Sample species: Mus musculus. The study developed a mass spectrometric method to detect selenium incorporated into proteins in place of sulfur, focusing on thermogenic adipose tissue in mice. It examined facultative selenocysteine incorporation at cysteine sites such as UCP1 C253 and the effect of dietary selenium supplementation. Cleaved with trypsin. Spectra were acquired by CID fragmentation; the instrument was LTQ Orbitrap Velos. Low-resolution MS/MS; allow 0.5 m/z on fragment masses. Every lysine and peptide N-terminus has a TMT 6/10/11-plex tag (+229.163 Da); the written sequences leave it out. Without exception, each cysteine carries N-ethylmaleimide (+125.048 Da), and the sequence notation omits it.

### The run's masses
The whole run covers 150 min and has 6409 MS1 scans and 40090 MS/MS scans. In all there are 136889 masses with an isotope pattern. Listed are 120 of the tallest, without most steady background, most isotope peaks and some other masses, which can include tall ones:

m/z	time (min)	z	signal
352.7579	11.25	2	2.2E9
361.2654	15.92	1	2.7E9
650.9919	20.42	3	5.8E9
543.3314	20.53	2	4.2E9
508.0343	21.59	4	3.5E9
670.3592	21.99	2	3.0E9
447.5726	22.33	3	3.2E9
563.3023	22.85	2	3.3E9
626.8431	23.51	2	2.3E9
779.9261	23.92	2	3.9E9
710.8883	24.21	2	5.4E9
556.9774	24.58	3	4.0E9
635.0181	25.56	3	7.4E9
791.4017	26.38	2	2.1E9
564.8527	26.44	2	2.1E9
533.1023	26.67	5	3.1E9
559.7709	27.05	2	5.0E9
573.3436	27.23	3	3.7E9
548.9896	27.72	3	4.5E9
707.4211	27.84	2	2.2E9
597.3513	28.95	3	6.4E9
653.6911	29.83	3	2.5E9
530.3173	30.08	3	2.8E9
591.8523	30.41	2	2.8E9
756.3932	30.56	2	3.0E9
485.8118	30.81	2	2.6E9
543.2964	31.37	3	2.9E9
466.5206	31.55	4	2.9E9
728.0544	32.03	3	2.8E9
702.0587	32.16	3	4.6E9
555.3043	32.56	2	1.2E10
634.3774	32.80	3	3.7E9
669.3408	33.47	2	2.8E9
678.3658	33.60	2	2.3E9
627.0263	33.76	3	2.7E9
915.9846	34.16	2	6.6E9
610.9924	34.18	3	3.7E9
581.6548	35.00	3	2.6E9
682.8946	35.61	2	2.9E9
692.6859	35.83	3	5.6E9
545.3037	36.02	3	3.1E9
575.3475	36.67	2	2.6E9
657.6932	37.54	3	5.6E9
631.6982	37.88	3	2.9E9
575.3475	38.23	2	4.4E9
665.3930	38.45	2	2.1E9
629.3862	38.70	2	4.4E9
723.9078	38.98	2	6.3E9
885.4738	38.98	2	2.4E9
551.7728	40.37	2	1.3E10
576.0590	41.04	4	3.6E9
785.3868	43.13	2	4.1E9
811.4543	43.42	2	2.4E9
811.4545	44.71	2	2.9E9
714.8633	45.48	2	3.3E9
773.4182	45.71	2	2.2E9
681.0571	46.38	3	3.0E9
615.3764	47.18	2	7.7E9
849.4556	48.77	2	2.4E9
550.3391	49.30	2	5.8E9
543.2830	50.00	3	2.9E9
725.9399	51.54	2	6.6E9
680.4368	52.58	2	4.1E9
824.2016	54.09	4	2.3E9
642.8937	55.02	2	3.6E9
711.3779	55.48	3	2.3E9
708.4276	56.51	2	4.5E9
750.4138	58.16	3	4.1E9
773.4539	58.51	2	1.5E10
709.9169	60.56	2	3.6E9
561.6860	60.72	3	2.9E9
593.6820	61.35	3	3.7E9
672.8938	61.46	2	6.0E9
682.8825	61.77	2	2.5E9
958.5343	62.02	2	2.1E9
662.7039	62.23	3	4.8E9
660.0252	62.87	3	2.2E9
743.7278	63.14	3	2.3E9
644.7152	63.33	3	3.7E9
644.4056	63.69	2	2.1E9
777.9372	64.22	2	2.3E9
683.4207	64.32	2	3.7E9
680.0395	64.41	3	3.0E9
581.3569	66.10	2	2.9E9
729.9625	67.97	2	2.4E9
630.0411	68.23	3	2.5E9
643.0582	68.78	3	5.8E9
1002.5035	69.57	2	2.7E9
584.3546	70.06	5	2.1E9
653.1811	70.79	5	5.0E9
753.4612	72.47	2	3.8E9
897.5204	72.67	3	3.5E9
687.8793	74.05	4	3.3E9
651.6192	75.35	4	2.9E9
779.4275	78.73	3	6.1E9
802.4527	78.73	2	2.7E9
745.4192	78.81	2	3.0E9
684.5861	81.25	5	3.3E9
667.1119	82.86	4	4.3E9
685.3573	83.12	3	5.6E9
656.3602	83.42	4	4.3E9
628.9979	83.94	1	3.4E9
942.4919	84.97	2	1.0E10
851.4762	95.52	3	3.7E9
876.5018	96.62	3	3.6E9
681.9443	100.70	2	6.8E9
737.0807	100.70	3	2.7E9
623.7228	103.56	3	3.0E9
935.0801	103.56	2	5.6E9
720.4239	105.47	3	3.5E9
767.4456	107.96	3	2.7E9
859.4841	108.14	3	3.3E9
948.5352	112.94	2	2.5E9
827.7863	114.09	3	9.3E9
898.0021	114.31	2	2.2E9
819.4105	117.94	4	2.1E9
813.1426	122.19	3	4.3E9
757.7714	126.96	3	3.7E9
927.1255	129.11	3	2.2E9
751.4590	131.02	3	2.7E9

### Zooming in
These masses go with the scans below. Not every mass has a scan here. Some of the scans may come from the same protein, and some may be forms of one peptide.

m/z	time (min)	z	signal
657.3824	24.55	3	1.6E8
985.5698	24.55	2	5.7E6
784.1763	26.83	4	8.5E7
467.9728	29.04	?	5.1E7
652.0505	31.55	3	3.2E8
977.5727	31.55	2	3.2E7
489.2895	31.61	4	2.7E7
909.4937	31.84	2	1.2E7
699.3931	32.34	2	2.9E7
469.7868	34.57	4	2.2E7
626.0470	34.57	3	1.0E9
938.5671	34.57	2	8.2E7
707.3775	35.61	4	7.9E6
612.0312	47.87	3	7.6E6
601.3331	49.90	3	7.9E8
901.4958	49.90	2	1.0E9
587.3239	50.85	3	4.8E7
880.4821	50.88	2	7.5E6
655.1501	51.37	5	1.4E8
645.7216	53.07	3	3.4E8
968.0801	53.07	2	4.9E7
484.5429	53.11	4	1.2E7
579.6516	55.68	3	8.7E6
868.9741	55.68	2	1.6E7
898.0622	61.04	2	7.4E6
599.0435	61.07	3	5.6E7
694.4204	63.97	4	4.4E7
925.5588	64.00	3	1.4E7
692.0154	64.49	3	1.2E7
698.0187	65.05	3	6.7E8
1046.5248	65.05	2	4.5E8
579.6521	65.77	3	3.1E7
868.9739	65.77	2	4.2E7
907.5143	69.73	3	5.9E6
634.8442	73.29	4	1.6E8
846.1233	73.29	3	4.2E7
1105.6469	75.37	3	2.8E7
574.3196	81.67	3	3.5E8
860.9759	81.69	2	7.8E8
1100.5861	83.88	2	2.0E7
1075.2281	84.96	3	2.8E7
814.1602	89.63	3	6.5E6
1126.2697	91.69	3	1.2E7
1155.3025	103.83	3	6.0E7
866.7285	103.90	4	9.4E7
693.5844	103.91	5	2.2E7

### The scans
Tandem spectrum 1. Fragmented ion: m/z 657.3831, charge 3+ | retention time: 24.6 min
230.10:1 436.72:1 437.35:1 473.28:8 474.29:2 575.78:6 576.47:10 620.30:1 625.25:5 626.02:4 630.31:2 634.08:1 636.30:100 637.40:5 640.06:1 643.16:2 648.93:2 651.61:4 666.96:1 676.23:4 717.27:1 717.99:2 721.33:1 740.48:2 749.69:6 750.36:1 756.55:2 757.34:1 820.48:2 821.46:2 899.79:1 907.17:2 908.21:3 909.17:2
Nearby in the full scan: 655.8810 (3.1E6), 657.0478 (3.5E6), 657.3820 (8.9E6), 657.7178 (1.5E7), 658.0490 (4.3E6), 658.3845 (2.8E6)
Ion assignments:
  473.28 y2 +PK
  575.78 b6²⁺
  625.25 b7²⁺ +V
  676.23 b8²⁺ +T
  749.69 b9²⁺ +M[Oxidation]
  651.61 p-H2O³⁺
  474.29 y2+i
Putative IDs: {"VKGEYDVTM[Oxidation]PK": "near certain, 99%"}
Source protein: AHNAK nucleoprotein (Ahnak, E9Q616)

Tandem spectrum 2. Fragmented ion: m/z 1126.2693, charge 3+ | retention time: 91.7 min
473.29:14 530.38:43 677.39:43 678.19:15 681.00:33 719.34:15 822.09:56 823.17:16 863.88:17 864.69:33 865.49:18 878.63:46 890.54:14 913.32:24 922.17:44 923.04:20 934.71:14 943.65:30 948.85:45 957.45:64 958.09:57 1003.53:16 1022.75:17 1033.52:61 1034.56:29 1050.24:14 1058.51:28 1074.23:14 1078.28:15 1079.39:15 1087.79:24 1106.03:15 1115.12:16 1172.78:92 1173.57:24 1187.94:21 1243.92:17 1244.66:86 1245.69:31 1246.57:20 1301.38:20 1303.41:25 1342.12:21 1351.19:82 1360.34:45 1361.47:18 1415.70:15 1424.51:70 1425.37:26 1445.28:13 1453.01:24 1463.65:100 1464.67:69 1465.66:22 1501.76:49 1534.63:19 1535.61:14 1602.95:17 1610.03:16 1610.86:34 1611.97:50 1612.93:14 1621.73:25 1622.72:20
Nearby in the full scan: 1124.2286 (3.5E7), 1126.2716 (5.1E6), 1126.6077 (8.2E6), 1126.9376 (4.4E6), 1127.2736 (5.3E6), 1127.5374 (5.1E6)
Ion assignments:
  473.29 y2 +PK
  530.38 y3 +G
  1033.52 y7
  1463.65 y11
  1534.63 y12 +A
  1621.73 y13 +S
  1187.94 y18²⁺
  1244.66 y19²⁺ +L
  1301.38 y20²⁺ +N
  677.39 b5
  890.54 b7 +VN
  1003.53 b8 +L
  681.00 b9²⁺ +K
  822.09 b12²⁺ +GPQ
  878.63 b13²⁺ +I
  922.17 b14²⁺ +S
  957.45 b15²⁺ +A
  1115.12 b18²⁺ +PSM
  1172.78 b19²⁺ +D
  1303.41 b21²⁺ +FN
  1424.51 b23²⁺ +LE
  1453.01 b24²⁺ +G
  1501.76 b25²⁺ +P
  1106.03 b18-H2O²⁺
  678.19 b5+i
  1034.56 y7+i
  1464.67 y11+i
  1535.61 y12+i
  1622.72 y13+i
Putative IDs: {"GSGMDVNLKGPQISAPSMDFNLEGPK": "near certain, 99%"}
Source protein: AHNAK nucleoprotein (Ahnak, E9Q616)

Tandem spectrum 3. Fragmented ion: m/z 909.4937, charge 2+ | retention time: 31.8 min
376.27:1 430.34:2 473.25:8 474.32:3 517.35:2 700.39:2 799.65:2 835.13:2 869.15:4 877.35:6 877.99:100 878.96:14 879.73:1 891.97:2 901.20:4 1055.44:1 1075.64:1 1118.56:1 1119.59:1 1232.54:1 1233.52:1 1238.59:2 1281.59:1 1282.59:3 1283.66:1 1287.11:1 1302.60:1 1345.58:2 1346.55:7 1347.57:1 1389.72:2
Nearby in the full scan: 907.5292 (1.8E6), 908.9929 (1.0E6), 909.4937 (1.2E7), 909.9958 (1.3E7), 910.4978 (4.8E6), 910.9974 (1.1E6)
Ion assignments:
  376.27 y1 +K
  473.25 y2 +P
  700.39 y4 +NL
  430.34 b2 +AE
  1118.56 b8
  1232.54 b9 +N
  474.32 y2+i
  1233.52 b9+i
Putative IDs: {"AESPEM[Oxidation]EVNLPK": "very likely, 90%"}
Source protein: AHNAK nucleoprotein (Ahnak, E9Q616)

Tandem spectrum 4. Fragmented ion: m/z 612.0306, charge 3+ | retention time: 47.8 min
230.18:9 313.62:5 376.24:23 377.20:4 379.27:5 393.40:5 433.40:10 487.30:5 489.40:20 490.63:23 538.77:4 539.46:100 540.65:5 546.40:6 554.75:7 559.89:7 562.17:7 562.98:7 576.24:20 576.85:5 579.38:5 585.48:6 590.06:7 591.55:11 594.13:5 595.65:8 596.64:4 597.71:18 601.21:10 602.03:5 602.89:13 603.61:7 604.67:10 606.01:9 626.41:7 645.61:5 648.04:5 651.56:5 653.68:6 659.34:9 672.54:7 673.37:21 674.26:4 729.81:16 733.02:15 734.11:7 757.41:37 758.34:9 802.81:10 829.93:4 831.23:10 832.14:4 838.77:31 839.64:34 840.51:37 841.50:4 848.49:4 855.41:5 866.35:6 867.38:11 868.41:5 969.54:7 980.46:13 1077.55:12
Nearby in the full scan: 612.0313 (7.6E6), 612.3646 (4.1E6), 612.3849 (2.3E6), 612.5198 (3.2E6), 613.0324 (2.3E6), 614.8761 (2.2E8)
Ion assignments:
  376.24 y1 +K
  489.40 y2 +I
  626.41 y3 +H
  757.41 y4 +M
  379.27 y4²⁺
  969.54 y6 +PD
  433.40 b3²⁺ +FKM
  1077.55 b5 +PD
  539.46 b5²⁺
  604.67 b6²⁺ +M
  673.37 b7²⁺ +H
  848.49 b3-NH3
  729.81 b8²⁺ or y8²⁺
  606.01 p-H2O³⁺
  758.34 y4+i
Putative IDs: {"FKMPDMHIK": "near certain, 99%"}
Source protein: AHNAK nucleoprotein (Ahnak, E9Q616)

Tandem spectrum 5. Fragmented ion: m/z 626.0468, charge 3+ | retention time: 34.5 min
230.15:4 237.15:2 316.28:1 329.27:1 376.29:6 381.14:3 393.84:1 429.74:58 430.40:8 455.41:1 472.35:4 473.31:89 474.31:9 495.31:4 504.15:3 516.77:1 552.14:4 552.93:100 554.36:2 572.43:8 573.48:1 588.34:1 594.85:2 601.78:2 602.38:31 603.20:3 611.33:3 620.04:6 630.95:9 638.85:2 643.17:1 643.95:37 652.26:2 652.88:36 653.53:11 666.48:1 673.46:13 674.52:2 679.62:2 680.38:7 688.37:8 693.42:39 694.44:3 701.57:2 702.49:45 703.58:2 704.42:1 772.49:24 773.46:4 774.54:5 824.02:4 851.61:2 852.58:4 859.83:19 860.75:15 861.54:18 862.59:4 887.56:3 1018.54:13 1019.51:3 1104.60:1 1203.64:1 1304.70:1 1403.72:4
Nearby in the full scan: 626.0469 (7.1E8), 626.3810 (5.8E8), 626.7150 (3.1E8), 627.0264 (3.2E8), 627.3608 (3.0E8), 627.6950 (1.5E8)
Ion assignments:
  376.29 y1 +K
  473.31 y2 +P
  237.15 y2²⁺
  572.43 y3 +V
  673.46 y4 +T
  772.49 y5 +V
  887.56 y6 +D
  1018.54 y7 +M
  774.54 y10²⁺ +KGD
  329.27 b1 +V
  429.74 b4²⁺ +KGD
  495.31 b5²⁺ +M
  1104.60 b6 +D
  552.93 b6²⁺
  1203.64 b7 +V
  602.38 b7²⁺
  1304.70 b8 +T
  652.88 b8²⁺
  1403.72 b9 +V
  702.49 b9²⁺
  643.95 b8-H2O²⁺
  693.42 b9-H2O²⁺
  620.04 p-H2O³⁺
  474.31 y2+i
  573.48 y3+i
  674.52 y4+i
  773.46 y5+i
  1019.51 y7+i
Putative IDs: {"VKGDMDVTVPK": "near certain, 99%"}
Source protein: AHNAK nucleoprotein (Ahnak, E9Q616)

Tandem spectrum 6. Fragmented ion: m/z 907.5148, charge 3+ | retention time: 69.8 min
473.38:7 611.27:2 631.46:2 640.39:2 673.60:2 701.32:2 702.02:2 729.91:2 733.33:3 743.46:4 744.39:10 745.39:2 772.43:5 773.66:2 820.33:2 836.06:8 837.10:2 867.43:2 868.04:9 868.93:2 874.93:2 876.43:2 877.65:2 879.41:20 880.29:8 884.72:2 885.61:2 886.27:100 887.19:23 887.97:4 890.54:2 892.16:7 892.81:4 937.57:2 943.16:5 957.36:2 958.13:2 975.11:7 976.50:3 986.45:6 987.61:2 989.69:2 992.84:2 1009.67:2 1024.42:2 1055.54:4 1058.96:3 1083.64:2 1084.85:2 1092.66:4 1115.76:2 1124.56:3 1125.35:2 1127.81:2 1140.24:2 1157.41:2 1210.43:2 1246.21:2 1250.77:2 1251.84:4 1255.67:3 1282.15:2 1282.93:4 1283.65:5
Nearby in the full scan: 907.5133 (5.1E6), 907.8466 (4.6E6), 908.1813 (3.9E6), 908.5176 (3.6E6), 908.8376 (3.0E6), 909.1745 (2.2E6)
Ion assignments:
  473.38 y2 +PK
  772.43 y5 +VSL
  986.45 y7 +VD
  1255.67 y10 +GPD
  1055.54 y16²⁺
  640.39 b7²⁺
  733.33 b9²⁺ +GE
  868.04 b12²⁺ +GPD
  975.11 b14²⁺ +VD
  1124.56 b17²⁺ +VSL
  987.61 y7+i
Putative IDs: {"FSM[Oxidation]PTLKGEGPDVDVSLPK": "very likely, 90%"}
Source protein: AHNAK nucleoprotein (Ahnak, E9Q616)

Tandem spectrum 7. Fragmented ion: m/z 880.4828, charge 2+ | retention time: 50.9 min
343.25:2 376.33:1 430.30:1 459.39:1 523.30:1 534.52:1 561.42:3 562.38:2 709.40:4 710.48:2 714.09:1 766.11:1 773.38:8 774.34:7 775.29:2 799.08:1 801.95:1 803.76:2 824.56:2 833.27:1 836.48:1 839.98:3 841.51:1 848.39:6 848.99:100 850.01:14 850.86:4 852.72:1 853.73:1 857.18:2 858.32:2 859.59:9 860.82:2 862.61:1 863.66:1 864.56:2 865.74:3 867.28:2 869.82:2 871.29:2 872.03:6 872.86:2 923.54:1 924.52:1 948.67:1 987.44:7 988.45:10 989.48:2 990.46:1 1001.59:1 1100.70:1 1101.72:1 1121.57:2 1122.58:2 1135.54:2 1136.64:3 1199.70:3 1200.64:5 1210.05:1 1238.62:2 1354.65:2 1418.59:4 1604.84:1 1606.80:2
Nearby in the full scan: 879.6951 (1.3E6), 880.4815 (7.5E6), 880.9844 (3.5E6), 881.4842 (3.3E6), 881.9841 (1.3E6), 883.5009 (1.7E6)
Ion assignments:
  1199.70 y8
  709.40 y10²⁺ +SM
  561.42 b3 +ISM
Putative IDs: {"ISMPDVDLHM[Oxidation]K": "very likely, 90%"}
Source protein: AHNAK nucleoprotein (Ahnak, E9Q616)

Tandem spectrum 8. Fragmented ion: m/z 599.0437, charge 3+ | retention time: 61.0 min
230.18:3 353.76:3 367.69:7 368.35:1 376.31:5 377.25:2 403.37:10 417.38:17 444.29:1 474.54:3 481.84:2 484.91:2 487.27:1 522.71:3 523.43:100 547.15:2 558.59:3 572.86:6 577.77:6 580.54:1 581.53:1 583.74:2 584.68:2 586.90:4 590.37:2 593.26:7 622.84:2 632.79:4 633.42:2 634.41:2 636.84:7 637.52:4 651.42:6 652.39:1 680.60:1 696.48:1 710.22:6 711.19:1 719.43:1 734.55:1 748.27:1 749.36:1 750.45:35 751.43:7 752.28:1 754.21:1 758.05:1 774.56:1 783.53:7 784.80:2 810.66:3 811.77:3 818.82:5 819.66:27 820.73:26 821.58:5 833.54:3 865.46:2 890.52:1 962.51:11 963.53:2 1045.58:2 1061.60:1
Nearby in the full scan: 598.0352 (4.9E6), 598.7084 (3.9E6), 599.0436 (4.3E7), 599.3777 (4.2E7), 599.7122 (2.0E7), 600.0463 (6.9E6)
Ion assignments:
  376.31 y1 +K
  651.42 y3 +QF
  750.45 y4 +V
  865.46 y5 +D
  962.51 y6 +P
  1061.60 y7 +V
  377.25 b1 +F
  833.54 b3 +KV
  417.38 b3²⁺
  572.86 b6²⁺ +PDV
  636.84 b7²⁺ +Q
  633.42 y3-H2O
  523.43 y2 or b5²⁺
  652.39 y3+i
  751.43 y4+i
  963.53 y6+i
Putative IDs: {"FKVPDVQFK": "near certain, 99%"}
Source protein: AHNAK nucleoprotein (Ahnak, E9Q616)

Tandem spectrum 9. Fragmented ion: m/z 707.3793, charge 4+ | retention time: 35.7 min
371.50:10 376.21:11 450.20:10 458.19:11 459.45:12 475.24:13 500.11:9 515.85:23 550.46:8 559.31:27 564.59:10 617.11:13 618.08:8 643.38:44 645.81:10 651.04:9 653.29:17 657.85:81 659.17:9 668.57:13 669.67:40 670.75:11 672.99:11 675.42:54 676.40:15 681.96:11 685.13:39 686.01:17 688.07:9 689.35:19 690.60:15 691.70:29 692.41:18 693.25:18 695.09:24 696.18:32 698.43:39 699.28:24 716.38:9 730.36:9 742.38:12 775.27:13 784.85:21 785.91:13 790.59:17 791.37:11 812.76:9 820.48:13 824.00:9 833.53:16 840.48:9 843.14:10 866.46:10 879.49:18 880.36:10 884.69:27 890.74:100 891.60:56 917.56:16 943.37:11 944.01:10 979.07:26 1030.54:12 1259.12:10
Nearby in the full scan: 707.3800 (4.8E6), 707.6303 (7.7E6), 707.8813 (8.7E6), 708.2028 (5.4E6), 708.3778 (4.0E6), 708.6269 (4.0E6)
Ion assignments:
  376.21 y1 +K
  820.48 y5
  879.49 y11²⁺
  943.37 y13²⁺ +GA
  979.07 y14²⁺ +A
  653.29 y14³⁺
  696.18 y15³⁺ +Q
  458.19 b2 +VE
  643.38 b4 +AN
  742.38 b5 +V
  475.24 y2 or y6²⁺
Putative IDs: {"VEANVQAGAGEGKWEESEVK plus a sodium ion in place of a proton (+21.982 Da), site not determined": "very likely, 90%"}
Source protein: AHNAK nucleoprotein (Ahnak, E9Q616)

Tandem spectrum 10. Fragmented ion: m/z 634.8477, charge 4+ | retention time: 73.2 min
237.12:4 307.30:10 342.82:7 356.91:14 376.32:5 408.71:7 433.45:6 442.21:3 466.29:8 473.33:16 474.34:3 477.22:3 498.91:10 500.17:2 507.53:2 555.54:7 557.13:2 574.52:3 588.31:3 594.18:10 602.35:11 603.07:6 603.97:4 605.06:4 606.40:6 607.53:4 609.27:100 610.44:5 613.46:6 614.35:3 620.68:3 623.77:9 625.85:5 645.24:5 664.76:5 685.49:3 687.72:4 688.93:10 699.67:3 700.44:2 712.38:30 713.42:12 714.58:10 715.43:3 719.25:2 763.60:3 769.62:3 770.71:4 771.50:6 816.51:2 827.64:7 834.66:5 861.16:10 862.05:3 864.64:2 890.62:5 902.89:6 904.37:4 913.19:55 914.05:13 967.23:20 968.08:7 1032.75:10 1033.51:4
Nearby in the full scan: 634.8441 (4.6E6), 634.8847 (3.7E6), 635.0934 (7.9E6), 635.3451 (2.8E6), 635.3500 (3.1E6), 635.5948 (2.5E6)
Ion assignments:
  376.32 y1 +K
  473.33 y2 +P
  827.64 y12²⁺
  498.91 b7²⁺
  769.62 b12²⁺
  602.35 b14³⁺ +HE
  967.23 b15²⁺ +E
  1032.75 b16²⁺ +M
  688.93 b16³⁺
  474.34 y2+i
Putative IDs: {"HWGSSVLLVDLTHEEMPK": "near certain, 99%"}
Source protein: Large ribosomal subunit protein uL4m (Mrpl4, Q9DCU6)

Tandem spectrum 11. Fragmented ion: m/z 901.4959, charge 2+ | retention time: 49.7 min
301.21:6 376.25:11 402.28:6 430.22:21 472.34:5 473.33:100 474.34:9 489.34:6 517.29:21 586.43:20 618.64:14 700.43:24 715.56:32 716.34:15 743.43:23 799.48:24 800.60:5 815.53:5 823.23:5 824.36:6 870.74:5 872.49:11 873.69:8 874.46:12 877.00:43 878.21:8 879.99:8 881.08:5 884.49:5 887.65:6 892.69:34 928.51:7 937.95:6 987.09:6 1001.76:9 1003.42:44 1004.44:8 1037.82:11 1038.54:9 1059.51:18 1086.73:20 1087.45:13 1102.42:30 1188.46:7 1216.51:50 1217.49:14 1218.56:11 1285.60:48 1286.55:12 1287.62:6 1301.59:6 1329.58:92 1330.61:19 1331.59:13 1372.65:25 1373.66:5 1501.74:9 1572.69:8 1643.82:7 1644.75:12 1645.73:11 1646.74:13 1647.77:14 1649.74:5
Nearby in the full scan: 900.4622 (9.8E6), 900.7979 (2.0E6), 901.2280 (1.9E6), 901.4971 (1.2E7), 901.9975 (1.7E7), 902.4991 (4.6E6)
Against scan 3, the neutral mass is about 16.00 Da lighter. Shared peaks include that scan's b2, y1, y2 and y4. Shifted by that mass: scan 3's b8 to 1102.42, b9 to 1216.51.
Ion assignments:
  376.25 y1 +K
  473.33 y2 +P
  586.43 y3 +L
  700.43 y4 +N
  799.48 y5 +V
  928.51 y6 +E
  1059.51 y7 +M
  1285.60 y9 +PE
  1372.65 y10 +S
  1501.74 y11 +E
  301.21 b1 +A
  430.22 b2 +E
  517.29 b3 +S
  743.43 b5 +PE
  874.46 b6 +M
  1003.42 b7 +E
  1102.42 b8 +V
  1216.51 b9 +N
  1329.58 b10 +L
  402.28 a2
  489.34 a3
  1301.59 a10
  892.69 p-H2O²⁺
  474.34 y2+i
  800.60 y5+i
  1004.44 b7+i
  1217.49 b9+i
  1286.55 y9+i
  1330.61 b10+i
  1373.66 y10+i
Putative IDs: {"AESPEMEVNLPK": "near certain, 99%"}
Source protein: AHNAK nucleoprotein (Ahnak, E9Q616)

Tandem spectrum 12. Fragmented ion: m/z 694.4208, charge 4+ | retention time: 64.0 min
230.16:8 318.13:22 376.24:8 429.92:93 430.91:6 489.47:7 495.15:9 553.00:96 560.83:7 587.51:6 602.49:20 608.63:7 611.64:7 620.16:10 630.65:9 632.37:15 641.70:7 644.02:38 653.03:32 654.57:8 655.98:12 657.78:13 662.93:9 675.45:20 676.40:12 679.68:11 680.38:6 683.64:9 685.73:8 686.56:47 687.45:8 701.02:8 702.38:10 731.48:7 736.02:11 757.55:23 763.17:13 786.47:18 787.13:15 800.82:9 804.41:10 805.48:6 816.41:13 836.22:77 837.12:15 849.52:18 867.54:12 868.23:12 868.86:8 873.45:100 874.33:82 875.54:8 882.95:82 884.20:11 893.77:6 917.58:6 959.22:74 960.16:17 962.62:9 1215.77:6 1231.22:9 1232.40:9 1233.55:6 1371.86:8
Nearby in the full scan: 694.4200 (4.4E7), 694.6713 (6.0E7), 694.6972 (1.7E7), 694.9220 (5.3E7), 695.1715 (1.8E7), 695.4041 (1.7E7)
Compared with scan 5, the neutral mass is about 898.54 Da heavier. Recurring here: that scan's b4²⁺, b5²⁺, b6²⁺, b7²⁺, b8²⁺, b9²⁺ and y1. Moved by the same mass: that scan's y2 to 1371.86 (y8 here).
Ion assignments:
  376.24 y1 +K
  489.47 y2 +L
  675.45 y4 +GE
  804.41 y5 +E
  917.58 y6 +L
  1371.86 y8 +PK
  736.02 y9²⁺ +V
  836.22 y11²⁺ +VT
  893.77 y12²⁺ +D
  959.22 y13²⁺ +M
  816.41 y16³⁺ +KGD
  429.92 b4²⁺
  495.15 b5²⁺ +M
  553.00 b6²⁺ +D
  602.49 b7²⁺ +V
  653.03 b8²⁺ +T
  702.38 b9²⁺ +V
  620.16 b11³⁺ +PK
  701.02 b13³⁺ +LE
  763.17 b15³⁺ +GE
  800.82 b16³⁺ +L
  644.02 b8-H2O²⁺
  686.56 b2 or y8²⁺
  786.47 y10²⁺ or y5-H2O
  805.48 y5+i
Putative IDs: {"VKGDMDVTVPKLEGELK": "near certain, 99%"}
Source protein: AHNAK nucleoprotein (Ahnak, E9Q616)

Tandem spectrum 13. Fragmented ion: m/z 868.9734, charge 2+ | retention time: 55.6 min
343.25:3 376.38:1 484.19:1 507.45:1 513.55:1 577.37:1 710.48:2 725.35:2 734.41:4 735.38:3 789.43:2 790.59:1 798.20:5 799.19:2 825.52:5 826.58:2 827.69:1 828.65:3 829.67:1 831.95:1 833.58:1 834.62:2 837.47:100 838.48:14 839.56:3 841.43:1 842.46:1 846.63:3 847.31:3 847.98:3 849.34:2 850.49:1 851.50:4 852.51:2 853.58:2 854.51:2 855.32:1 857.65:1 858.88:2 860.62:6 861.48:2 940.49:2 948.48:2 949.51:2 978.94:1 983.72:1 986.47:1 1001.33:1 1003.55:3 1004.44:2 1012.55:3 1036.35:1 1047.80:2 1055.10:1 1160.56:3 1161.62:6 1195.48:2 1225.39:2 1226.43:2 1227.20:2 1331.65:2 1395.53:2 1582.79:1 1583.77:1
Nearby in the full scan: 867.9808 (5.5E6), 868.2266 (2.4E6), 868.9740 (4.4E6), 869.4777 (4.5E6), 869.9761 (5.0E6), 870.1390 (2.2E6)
Ion assignments:
  734.41 y4
  1160.56 y8
  343.25 b1 +I
  1003.55 b7
  1004.44 b7+i
Putative IDs: {"ISM[Oxidation]PDVDLNMK": "very likely, 90%"}
Source protein: AHNAK nucleoprotein (Ahnak, E9Q616)

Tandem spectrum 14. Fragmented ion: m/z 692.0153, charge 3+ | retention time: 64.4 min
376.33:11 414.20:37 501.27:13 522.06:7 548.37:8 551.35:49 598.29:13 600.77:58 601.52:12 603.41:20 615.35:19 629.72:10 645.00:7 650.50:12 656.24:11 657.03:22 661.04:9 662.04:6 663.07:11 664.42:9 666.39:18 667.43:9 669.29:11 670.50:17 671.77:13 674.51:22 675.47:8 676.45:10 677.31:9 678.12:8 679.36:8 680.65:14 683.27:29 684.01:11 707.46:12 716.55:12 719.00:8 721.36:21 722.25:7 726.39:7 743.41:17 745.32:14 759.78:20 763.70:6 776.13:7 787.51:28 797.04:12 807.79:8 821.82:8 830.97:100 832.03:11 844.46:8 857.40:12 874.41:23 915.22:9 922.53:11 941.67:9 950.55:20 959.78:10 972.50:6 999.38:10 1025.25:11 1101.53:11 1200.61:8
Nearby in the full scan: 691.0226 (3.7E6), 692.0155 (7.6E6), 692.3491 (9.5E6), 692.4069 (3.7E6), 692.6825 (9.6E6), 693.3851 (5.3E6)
Ion assignments:
  414.20 y4
  501.27 y5 +S
  615.35 y6 +N
  743.41 y7 +Q
  598.29 b4
  745.32 b5 +F
  844.46 b6 +V
  972.50 b7 +Q
  1101.53 b8 +E
  551.35 b8²⁺
  1200.61 b9 +V
  600.77 b9²⁺
  666.39 b10²⁺ +M
  787.51 b12²⁺ +QN
  830.97 b13²⁺ +S
  915.22 b15²⁺ +PA
  950.55 b16²⁺ +A
  726.39 y7-NH3
  857.40 y8-NH3
  721.36 b11-H2O²⁺
  821.82 b13-H2O²⁺
  941.67 b16-H2O²⁺
  874.41 y8 or y16²⁺
Putative IDs: {"D[Dehydrated]DGVFVQEVMQNSPAAR": "toss-up, 45%", "DD[Dehydrated]GVFVQEVMQNSPAAR": "toss-up, 45%"}
Positional isomers that this scan does not fully resolve.
Source protein: AHNAK nucleoprotein (Ahnak, E9Q616)

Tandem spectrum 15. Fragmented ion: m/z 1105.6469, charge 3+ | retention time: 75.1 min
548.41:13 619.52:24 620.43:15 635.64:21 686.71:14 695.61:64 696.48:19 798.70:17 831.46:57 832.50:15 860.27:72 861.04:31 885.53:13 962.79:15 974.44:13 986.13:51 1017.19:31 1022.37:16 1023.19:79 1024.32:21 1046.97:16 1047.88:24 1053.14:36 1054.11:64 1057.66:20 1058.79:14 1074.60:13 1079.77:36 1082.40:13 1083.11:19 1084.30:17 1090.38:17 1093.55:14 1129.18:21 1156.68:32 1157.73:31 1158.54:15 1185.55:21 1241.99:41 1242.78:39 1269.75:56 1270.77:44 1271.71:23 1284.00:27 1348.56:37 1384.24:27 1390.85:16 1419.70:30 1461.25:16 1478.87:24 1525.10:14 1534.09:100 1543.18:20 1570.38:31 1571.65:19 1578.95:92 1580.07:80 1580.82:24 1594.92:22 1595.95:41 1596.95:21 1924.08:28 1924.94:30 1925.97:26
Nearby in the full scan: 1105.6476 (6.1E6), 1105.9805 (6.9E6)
Ion assignments: no assignments
Putative IDs: unassigned

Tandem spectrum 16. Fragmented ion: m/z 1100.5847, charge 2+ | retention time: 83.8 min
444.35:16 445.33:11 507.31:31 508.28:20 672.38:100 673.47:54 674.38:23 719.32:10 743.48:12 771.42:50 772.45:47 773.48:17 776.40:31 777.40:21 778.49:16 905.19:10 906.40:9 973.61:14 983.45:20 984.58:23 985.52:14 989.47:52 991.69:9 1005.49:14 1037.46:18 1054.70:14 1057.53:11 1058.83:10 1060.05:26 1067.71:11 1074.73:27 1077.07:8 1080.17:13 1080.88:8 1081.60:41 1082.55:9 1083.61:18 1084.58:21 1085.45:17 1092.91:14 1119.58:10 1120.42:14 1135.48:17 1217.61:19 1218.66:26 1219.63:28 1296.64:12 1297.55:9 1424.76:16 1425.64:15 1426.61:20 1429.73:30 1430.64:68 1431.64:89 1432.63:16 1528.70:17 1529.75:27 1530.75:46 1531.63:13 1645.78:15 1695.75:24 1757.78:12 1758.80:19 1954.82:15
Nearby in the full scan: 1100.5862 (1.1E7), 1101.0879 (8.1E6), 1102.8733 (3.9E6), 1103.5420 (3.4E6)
Ion assignments:
  507.31 y2 +MK
  719.32 y4 +PD
  776.40 y5 +G
  1217.61 y9
  1429.73 y11 +PD
  1528.70 y12 +V
  444.35 b2 +VD
  672.38 b4 +ID
  771.42 b5 +V
  983.45 b7 +PD
  1424.76 b11
  743.48 a5
  673.47 b4+i
  1425.64 b11+i
Putative IDs: {"VDIDVPDVNVEGPDMK": "near certain, 99%"}
Source protein: AHNAK nucleoprotein (Ahnak, E9Q616)

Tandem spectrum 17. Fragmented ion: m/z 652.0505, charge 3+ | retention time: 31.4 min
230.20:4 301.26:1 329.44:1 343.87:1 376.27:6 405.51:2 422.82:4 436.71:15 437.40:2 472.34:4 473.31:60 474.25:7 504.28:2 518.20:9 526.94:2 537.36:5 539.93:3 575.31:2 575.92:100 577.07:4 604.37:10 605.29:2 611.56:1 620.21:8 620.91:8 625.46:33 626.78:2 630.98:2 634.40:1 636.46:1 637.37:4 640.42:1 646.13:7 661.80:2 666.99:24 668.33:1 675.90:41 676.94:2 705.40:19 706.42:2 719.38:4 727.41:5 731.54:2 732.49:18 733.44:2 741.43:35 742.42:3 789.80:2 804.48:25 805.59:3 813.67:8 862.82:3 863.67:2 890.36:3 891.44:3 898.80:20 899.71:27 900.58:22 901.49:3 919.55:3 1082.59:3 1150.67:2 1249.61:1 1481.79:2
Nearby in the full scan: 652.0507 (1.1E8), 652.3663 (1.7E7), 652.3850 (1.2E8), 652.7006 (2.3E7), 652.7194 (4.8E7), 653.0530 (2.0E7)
Against scan 1, this peptide measures about 16.00 Da lighter. Shared peaks include that scan's b6²⁺, b7²⁺, b8²⁺ and y2. Moved by the same mass, divided by the ion's charge: scan 1's b9²⁺ to 741.43.
Ion assignments:
  376.27 y1 +K
  473.31 y2 +P
  604.37 y3 +M
  705.40 y4 +T
  804.48 y5 +V
  919.55 y6 +D
  1082.59 y7 +Y
  813.67 y10²⁺ +KGE
  436.71 b4²⁺
  518.20 b5²⁺ +Y
  1150.67 b6 +D
  575.92 b6²⁺
  625.46 b7²⁺ +V
  675.90 b8²⁺ +T
  1481.79 b9 +M
  741.43 b9²⁺
  666.99 b8-H2O²⁺
  732.49 b9-H2O²⁺
  646.13 p-H2O³⁺
  474.25 y2+i
  605.29 y3+i
  706.42 y4+i
  805.59 y5+i
Putative IDs: {"VKGEYDVTMPK": "near certain, 99%"}
Source protein: AHNAK nucleoprotein (Ahnak, E9Q616)

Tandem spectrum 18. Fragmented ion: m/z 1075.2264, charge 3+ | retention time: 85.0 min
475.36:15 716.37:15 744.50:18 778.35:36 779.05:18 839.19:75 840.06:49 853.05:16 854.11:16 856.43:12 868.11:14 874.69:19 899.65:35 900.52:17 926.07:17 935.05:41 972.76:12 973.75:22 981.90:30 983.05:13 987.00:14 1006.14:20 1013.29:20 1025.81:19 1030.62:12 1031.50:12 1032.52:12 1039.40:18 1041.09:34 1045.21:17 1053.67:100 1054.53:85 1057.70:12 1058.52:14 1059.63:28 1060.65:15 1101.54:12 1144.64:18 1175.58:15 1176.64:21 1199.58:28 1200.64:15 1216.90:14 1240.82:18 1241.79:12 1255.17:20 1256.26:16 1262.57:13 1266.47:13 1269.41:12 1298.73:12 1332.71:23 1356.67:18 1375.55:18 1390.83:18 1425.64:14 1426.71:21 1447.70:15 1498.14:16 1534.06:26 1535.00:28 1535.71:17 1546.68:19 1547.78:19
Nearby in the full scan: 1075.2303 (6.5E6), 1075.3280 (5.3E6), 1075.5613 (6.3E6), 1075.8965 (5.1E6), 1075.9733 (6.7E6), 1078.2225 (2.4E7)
Ion assignments:
  475.36 y2 +VK
  744.50 y5 +GPD
  1425.64 y11
  1013.29 y16²⁺
  1390.83 y23²⁺
  1199.58 b9
  1298.73 b10 +V
  899.65 b14²⁺
  1006.14 b16²⁺ +PD
  1240.82 b20²⁺
  1375.55 b23²⁺ +GPD
  1053.67 b17-H2O²⁺
  1200.64 b9+i
Putative IDs: {"VDLETPSLDVHM[Oxidation]ESPDINIEGPDVK": "very likely, 90%"}
Source protein: AHNAK nucleoprotein (Ahnak, E9Q616)

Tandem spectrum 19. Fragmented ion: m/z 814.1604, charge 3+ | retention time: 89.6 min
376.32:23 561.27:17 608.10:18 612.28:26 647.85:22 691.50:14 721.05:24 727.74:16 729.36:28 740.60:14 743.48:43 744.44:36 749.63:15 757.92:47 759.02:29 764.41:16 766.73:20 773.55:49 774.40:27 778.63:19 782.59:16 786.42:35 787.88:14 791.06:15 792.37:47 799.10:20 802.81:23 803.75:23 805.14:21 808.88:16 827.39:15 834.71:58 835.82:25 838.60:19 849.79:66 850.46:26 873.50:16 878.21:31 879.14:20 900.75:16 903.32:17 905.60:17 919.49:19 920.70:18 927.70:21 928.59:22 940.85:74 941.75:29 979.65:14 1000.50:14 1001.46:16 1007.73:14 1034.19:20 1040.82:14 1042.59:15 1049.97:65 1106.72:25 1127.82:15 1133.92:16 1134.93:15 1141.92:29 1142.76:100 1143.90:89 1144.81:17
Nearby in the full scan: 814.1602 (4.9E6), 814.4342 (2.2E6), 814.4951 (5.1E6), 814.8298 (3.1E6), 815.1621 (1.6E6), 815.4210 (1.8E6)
Ion assignments:
  376.32 y1 +K
  743.48 y5
  721.05 y9²⁺
  834.71 y11²⁺ +LN
  940.85 y13²⁺ +PD
  1049.97 y15²⁺ +SM
  561.27 b3 +ISM
  773.55 b5 +PD
  1000.50 b7 +LN
  849.79 b11²⁺
  878.21 b12²⁺ +G
  774.40 b5+i
Putative IDs: {"ISMPDLNLNLKGPNVK": "very likely, 90%"}
Source protein: AHNAK nucleoprotein (Ahnak, E9Q616)

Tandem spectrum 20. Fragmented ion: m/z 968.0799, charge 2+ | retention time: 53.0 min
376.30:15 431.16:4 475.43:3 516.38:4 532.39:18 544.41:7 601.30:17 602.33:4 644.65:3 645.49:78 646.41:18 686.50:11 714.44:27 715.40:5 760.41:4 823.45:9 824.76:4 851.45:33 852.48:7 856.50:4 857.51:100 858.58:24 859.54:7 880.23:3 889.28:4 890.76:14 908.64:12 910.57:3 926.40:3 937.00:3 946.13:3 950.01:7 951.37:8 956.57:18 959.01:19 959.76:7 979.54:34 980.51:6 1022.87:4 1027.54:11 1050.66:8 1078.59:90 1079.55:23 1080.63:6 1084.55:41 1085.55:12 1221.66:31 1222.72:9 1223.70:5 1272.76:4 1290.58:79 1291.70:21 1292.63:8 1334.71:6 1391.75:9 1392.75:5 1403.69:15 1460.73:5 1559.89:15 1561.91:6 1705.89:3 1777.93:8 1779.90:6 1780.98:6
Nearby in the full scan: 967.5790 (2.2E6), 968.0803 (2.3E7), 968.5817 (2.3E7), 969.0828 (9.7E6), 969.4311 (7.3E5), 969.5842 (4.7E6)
Ion assignments:
  376.30 y1 +K
  475.43 y2 +V
  532.39 y3 +G
  645.49 y4 +I
  760.41 y5 +D
  857.51 y6 +P
  956.57 y7 +V
  1027.54 y8 +A
  1084.55 y9 +G
  1221.66 y10 +H
  1334.71 y11 +L
  1391.75 y12 +G
  1561.91 y14 +GL
  431.16 b3 +GSG
  544.41 b4 +L
  601.30 b5 +G
  714.44 b6 +L
  851.45 b7 +H
  908.64 b8 +G
  979.54 b9 +A
  1078.59 b10 +V
  1290.58 b12 +PD
  1403.69 b13 +I
  1460.73 b14 +G
  1559.89 b15 +V
  1272.76 b12-H2O
  516.38 a4
  686.50 a6
  823.45 a7
  1050.66 a10
  959.01 p-H2O²⁺
  602.33 b5+i
  646.41 y4+i
  715.40 b6+i
  852.48 b7+i
  858.58 y6+i
  980.51 b9+i
  1079.55 b10+i
  1085.55 y9+i
  1222.72 y10+i
  1291.70 b12+i
  1392.75 y12+i
Putative IDs: {"GSGLGLHGAVPDIGVK": "near certain, 99%"}
Source protein: AHNAK nucleoprotein (Ahnak, E9Q616)

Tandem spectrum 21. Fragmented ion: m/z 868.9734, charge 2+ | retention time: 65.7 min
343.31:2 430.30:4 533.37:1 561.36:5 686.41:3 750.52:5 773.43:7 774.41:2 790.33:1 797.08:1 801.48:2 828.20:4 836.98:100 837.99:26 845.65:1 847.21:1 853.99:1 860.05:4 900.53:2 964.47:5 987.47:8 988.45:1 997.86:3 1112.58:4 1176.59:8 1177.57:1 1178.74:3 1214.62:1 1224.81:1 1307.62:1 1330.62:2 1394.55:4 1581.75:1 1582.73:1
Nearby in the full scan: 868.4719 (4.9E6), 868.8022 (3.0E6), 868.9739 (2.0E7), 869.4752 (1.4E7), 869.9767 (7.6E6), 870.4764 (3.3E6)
Ion assignments:
  750.52 y4
  964.47 y6 +VD
  1176.59 y8 +PD
  1394.55 y10 +SM
  430.30 b2 +IS
  561.36 b3 +M
  773.43 b5 +PD
  987.47 b7 +VD
  1214.62 b9 +LN
  533.37 a3
  860.05 p-H2O²⁺
  774.41 b5+i
  988.45 b7+i
  1177.57 y8+i
Putative IDs: {"ISMPDVDLNM[Oxidation]K": "near certain, 99%"}
Source protein: AHNAK nucleoprotein (Ahnak, E9Q616)

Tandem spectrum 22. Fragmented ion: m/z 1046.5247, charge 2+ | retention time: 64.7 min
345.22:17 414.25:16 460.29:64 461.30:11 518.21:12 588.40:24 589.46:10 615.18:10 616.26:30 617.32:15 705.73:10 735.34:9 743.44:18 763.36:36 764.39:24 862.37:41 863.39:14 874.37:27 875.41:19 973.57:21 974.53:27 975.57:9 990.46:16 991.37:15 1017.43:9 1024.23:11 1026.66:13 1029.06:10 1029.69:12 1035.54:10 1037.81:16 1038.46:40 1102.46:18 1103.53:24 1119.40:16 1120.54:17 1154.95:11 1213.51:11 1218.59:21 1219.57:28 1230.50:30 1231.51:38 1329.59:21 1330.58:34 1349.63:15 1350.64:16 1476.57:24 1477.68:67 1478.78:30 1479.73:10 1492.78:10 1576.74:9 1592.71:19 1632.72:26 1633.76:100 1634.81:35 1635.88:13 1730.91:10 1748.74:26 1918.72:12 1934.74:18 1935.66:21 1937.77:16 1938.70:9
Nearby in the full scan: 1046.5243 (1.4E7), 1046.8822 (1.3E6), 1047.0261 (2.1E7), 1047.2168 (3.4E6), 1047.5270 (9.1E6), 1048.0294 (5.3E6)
Ion assignments:
  414.25 y4
  615.18 y6 +NS
  743.44 y7 +Q
  874.37 y8 +M
  1102.46 y10 +EV
  1230.50 y11 +Q
  1329.59 y12 +V
  1476.57 y13 +F
  1632.72 y15 +GV
  345.22 b1 +D
  460.29 b2 +D
  616.26 b4 +GV
  763.36 b5 +F
  862.37 b6 +V
  990.46 b7 +Q
  1119.40 b8 +E
  1218.59 b9 +V
  1349.63 b10 +M
  1477.68 b11 +Q
  1213.51 y11-NH3
  735.34 a5
  973.57 y9 or b7-NH3
  1038.46 p-NH3²⁺
  461.30 b2+i
  617.32 b4+i
  863.39 b6+i
  875.41 y8+i
  1478.78 b11+i
Putative IDs: {"DDGVFVQEVMQNSPAAR": "near certain, 99%"}
Source protein: AHNAK nucleoprotein (Ahnak, E9Q616)

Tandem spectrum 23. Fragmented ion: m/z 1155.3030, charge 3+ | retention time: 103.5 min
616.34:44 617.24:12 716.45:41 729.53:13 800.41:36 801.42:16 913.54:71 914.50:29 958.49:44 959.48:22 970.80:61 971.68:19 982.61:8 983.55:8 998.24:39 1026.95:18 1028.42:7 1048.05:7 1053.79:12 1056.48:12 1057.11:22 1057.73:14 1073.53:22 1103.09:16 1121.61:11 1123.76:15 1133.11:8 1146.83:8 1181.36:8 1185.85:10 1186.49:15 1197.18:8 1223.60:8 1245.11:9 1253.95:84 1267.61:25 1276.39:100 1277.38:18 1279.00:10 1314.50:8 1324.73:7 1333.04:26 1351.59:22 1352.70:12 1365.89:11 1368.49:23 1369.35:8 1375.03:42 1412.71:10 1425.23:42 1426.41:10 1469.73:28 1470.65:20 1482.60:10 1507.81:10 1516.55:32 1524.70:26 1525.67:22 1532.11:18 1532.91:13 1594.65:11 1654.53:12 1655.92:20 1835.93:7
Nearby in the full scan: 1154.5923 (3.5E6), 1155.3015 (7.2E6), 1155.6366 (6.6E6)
Ion assignments:
  716.45 y5
  958.49 y7 +IE
  1073.53 y8 +D
  1186.49 y9 +I
  1412.71 y11 +PE
  1469.73 y12 +G
  970.80 y14²⁺ +LK
  1028.42 y15²⁺ +D
  1276.39 y20²⁺
  1333.04 y21²⁺ +L
  1368.49 y22²⁺ +A
  1425.23 y23²⁺ +L
  1482.60 y24²⁺ +D
  1532.11 y25²⁺ +V
  616.34 b4
  800.41 b6 +LA
  913.54 b7 +L
  1223.60 b10 +PNV
  1524.70 b13 +EGD
  998.24 b15²⁺ +LK
  1026.95 b16²⁺ +G
  1253.95 b20²⁺
  1375.03 b22²⁺ +IE
  1516.55 b25²⁺ +GPE
  1365.89 b22-H2O²⁺
  1324.73 a11
  1056.48 y8-NH3 or y16²⁺
  1245.11 b20-NH3²⁺ or b20-H2O²⁺
  617.24 b4+i
  801.42 b6+i
  914.50 b7+i
  959.48 y7+i
  1470.65 y12+i
  1525.67 b13+i
Putative IDs: {"GDVDLALPNVEGDLKGPEIDIEGPEGK": "near certain, 99%"}
Source protein: AHNAK nucleoprotein (Ahnak, E9Q616)

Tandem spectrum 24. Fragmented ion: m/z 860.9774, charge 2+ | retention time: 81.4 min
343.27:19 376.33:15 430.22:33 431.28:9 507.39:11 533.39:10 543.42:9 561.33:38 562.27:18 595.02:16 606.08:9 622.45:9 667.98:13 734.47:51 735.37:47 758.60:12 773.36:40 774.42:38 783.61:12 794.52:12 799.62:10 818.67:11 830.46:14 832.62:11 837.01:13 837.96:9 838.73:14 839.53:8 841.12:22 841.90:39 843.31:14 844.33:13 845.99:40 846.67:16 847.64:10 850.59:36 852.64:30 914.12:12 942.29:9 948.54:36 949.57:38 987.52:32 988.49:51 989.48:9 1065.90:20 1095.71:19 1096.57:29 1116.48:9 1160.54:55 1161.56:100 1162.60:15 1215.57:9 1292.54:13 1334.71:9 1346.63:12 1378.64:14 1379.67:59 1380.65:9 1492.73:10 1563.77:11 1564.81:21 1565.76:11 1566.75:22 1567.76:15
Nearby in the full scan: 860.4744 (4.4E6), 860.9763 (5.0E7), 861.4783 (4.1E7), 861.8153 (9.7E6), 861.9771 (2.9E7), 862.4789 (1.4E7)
Relative to scan 13, this peptide measures about 15.99 Da lighter. Shared peaks include that scan's b1, y4 and y8. Moved by the same mass: scan 13's b7 to 987.52.
Ion assignments:
  376.33 y1 +K
  507.39 y2 +M
  734.47 y4 +LN
  948.54 y6 +VD
  1160.54 y8 +PD
  1378.64 y10 +SM
  343.27 b1 +I
  430.22 b2 +S
  561.33 b3 +M
  773.36 b5 +PD
  987.52 b7 +VD
  533.39 a3
  431.28 b2+i
  562.27 b3+i
Putative IDs: {"ISMPDVDLNMK": "near certain, 99%"}
Source protein: AHNAK nucleoprotein (Ahnak, E9Q616)

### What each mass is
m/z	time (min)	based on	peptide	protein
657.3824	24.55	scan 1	VKGEYDVTM[Oxidation]PK	Ahnak
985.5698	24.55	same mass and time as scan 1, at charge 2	VKGEYDVTM[Oxidation]PK	Ahnak
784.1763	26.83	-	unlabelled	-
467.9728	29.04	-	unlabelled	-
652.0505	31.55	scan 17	VKGEYDVTMPK	Ahnak
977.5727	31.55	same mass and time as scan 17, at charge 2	VKGEYDVTMPK	Ahnak
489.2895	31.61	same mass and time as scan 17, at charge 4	VKGEYDVTMPK	Ahnak
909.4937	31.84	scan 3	AESPEM[Oxidation]EVNLPK	Ahnak
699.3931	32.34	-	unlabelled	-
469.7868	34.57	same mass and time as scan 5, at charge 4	VKGDMDVTVPK	Ahnak
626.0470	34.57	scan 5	VKGDMDVTVPK	Ahnak
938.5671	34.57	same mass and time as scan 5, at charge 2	VKGDMDVTVPK	Ahnak
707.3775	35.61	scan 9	VEANVQAGAGEGKWEESEVK, carrying a sodium ion in place of a proton (+21.982 Da) at an undetermined site	Ahnak
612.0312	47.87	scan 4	FKMPDMHIK	Ahnak
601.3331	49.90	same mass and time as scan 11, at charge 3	AESPEMEVNLPK	Ahnak
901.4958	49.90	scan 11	AESPEMEVNLPK	Ahnak
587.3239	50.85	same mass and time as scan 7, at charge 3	ISMPDVDLHM[Oxidation]K	Ahnak
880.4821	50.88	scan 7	ISMPDVDLHM[Oxidation]K	Ahnak
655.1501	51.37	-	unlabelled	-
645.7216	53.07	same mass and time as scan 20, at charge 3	GSGLGLHGAVPDIGVK	Ahnak
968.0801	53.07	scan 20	GSGLGLHGAVPDIGVK	Ahnak
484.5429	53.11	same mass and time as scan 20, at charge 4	GSGLGLHGAVPDIGVK	Ahnak
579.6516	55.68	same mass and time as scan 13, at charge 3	ISM[Oxidation]PDVDLNMK	Ahnak
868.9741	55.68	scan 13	ISM[Oxidation]PDVDLNMK	Ahnak
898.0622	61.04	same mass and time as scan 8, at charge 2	FKVPDVQFK	Ahnak
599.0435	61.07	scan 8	FKVPDVQFK	Ahnak
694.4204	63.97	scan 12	VKGDMDVTVPKLEGELK	Ahnak
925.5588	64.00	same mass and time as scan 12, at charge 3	VKGDMDVTVPKLEGELK	Ahnak
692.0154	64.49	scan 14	D[Dehydrated]DGVFVQEVMQNSPAAR (site uncertain)	Ahnak
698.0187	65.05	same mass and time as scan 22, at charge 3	DDGVFVQEVMQNSPAAR	Ahnak
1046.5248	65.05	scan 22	DDGVFVQEVMQNSPAAR	Ahnak
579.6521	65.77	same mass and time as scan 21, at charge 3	ISMPDVDLNM[Oxidation]K	Ahnak
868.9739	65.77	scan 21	ISMPDVDLNM[Oxidation]K	Ahnak
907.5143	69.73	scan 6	FSM[Oxidation]PTLKGEGPDVDVSLPK	Ahnak
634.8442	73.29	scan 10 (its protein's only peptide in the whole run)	HWGSSVLLVDLTHEEMPK	Mrpl4 (rests on one peptide)
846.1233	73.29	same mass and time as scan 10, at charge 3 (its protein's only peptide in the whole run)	HWGSSVLLVDLTHEEMPK	Mrpl4 (rests on one peptide)
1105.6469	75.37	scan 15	unlabelled	-
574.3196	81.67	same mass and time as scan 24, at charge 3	ISMPDVDLNMK	Ahnak
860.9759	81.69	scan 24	ISMPDVDLNMK	Ahnak
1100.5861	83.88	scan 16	VDIDVPDVNVEGPDMK	Ahnak
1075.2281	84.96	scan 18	VDLETPSLDVHM[Oxidation]ESPDINIEGPDVK	Ahnak
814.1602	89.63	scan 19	ISMPDLNLNLKGPNVK	Ahnak
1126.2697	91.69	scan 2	GSGMDVNLKGPQISAPSMDFNLEGPK	Ahnak
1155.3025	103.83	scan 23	GDVDLALPNVEGDLKGPEIDIEGPEGK	Ahnak
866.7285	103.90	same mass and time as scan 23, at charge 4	GDVDLALPNVEGDLKGPEIDIEGPEGK	Ahnak
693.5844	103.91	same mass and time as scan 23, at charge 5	GDVDLALPNVEGDLKGPEIDIEGPEGK	Ahnak

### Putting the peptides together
- Scans 1, 2, 3, 4, 5, 6, 7, 8, 9, 11, 12, 13, 14, 16, 17, 18, 19, 20, 21, 22, 23 and 24: 17 peptides of AHNAK nucleoprotein (Ahnak, E9Q616). These scans cover residues 30-46, 891-902, 945-955, 959-969, 1133-1151, 1194-1204, 1208-1218, 1981-1997, 2947-2962, 4225-4233, 4253-4279, 4285-4293, 4594-4609, 4727-4751, 5215-5240, 5302-5317 and 5460-5479 of its 5656 residues.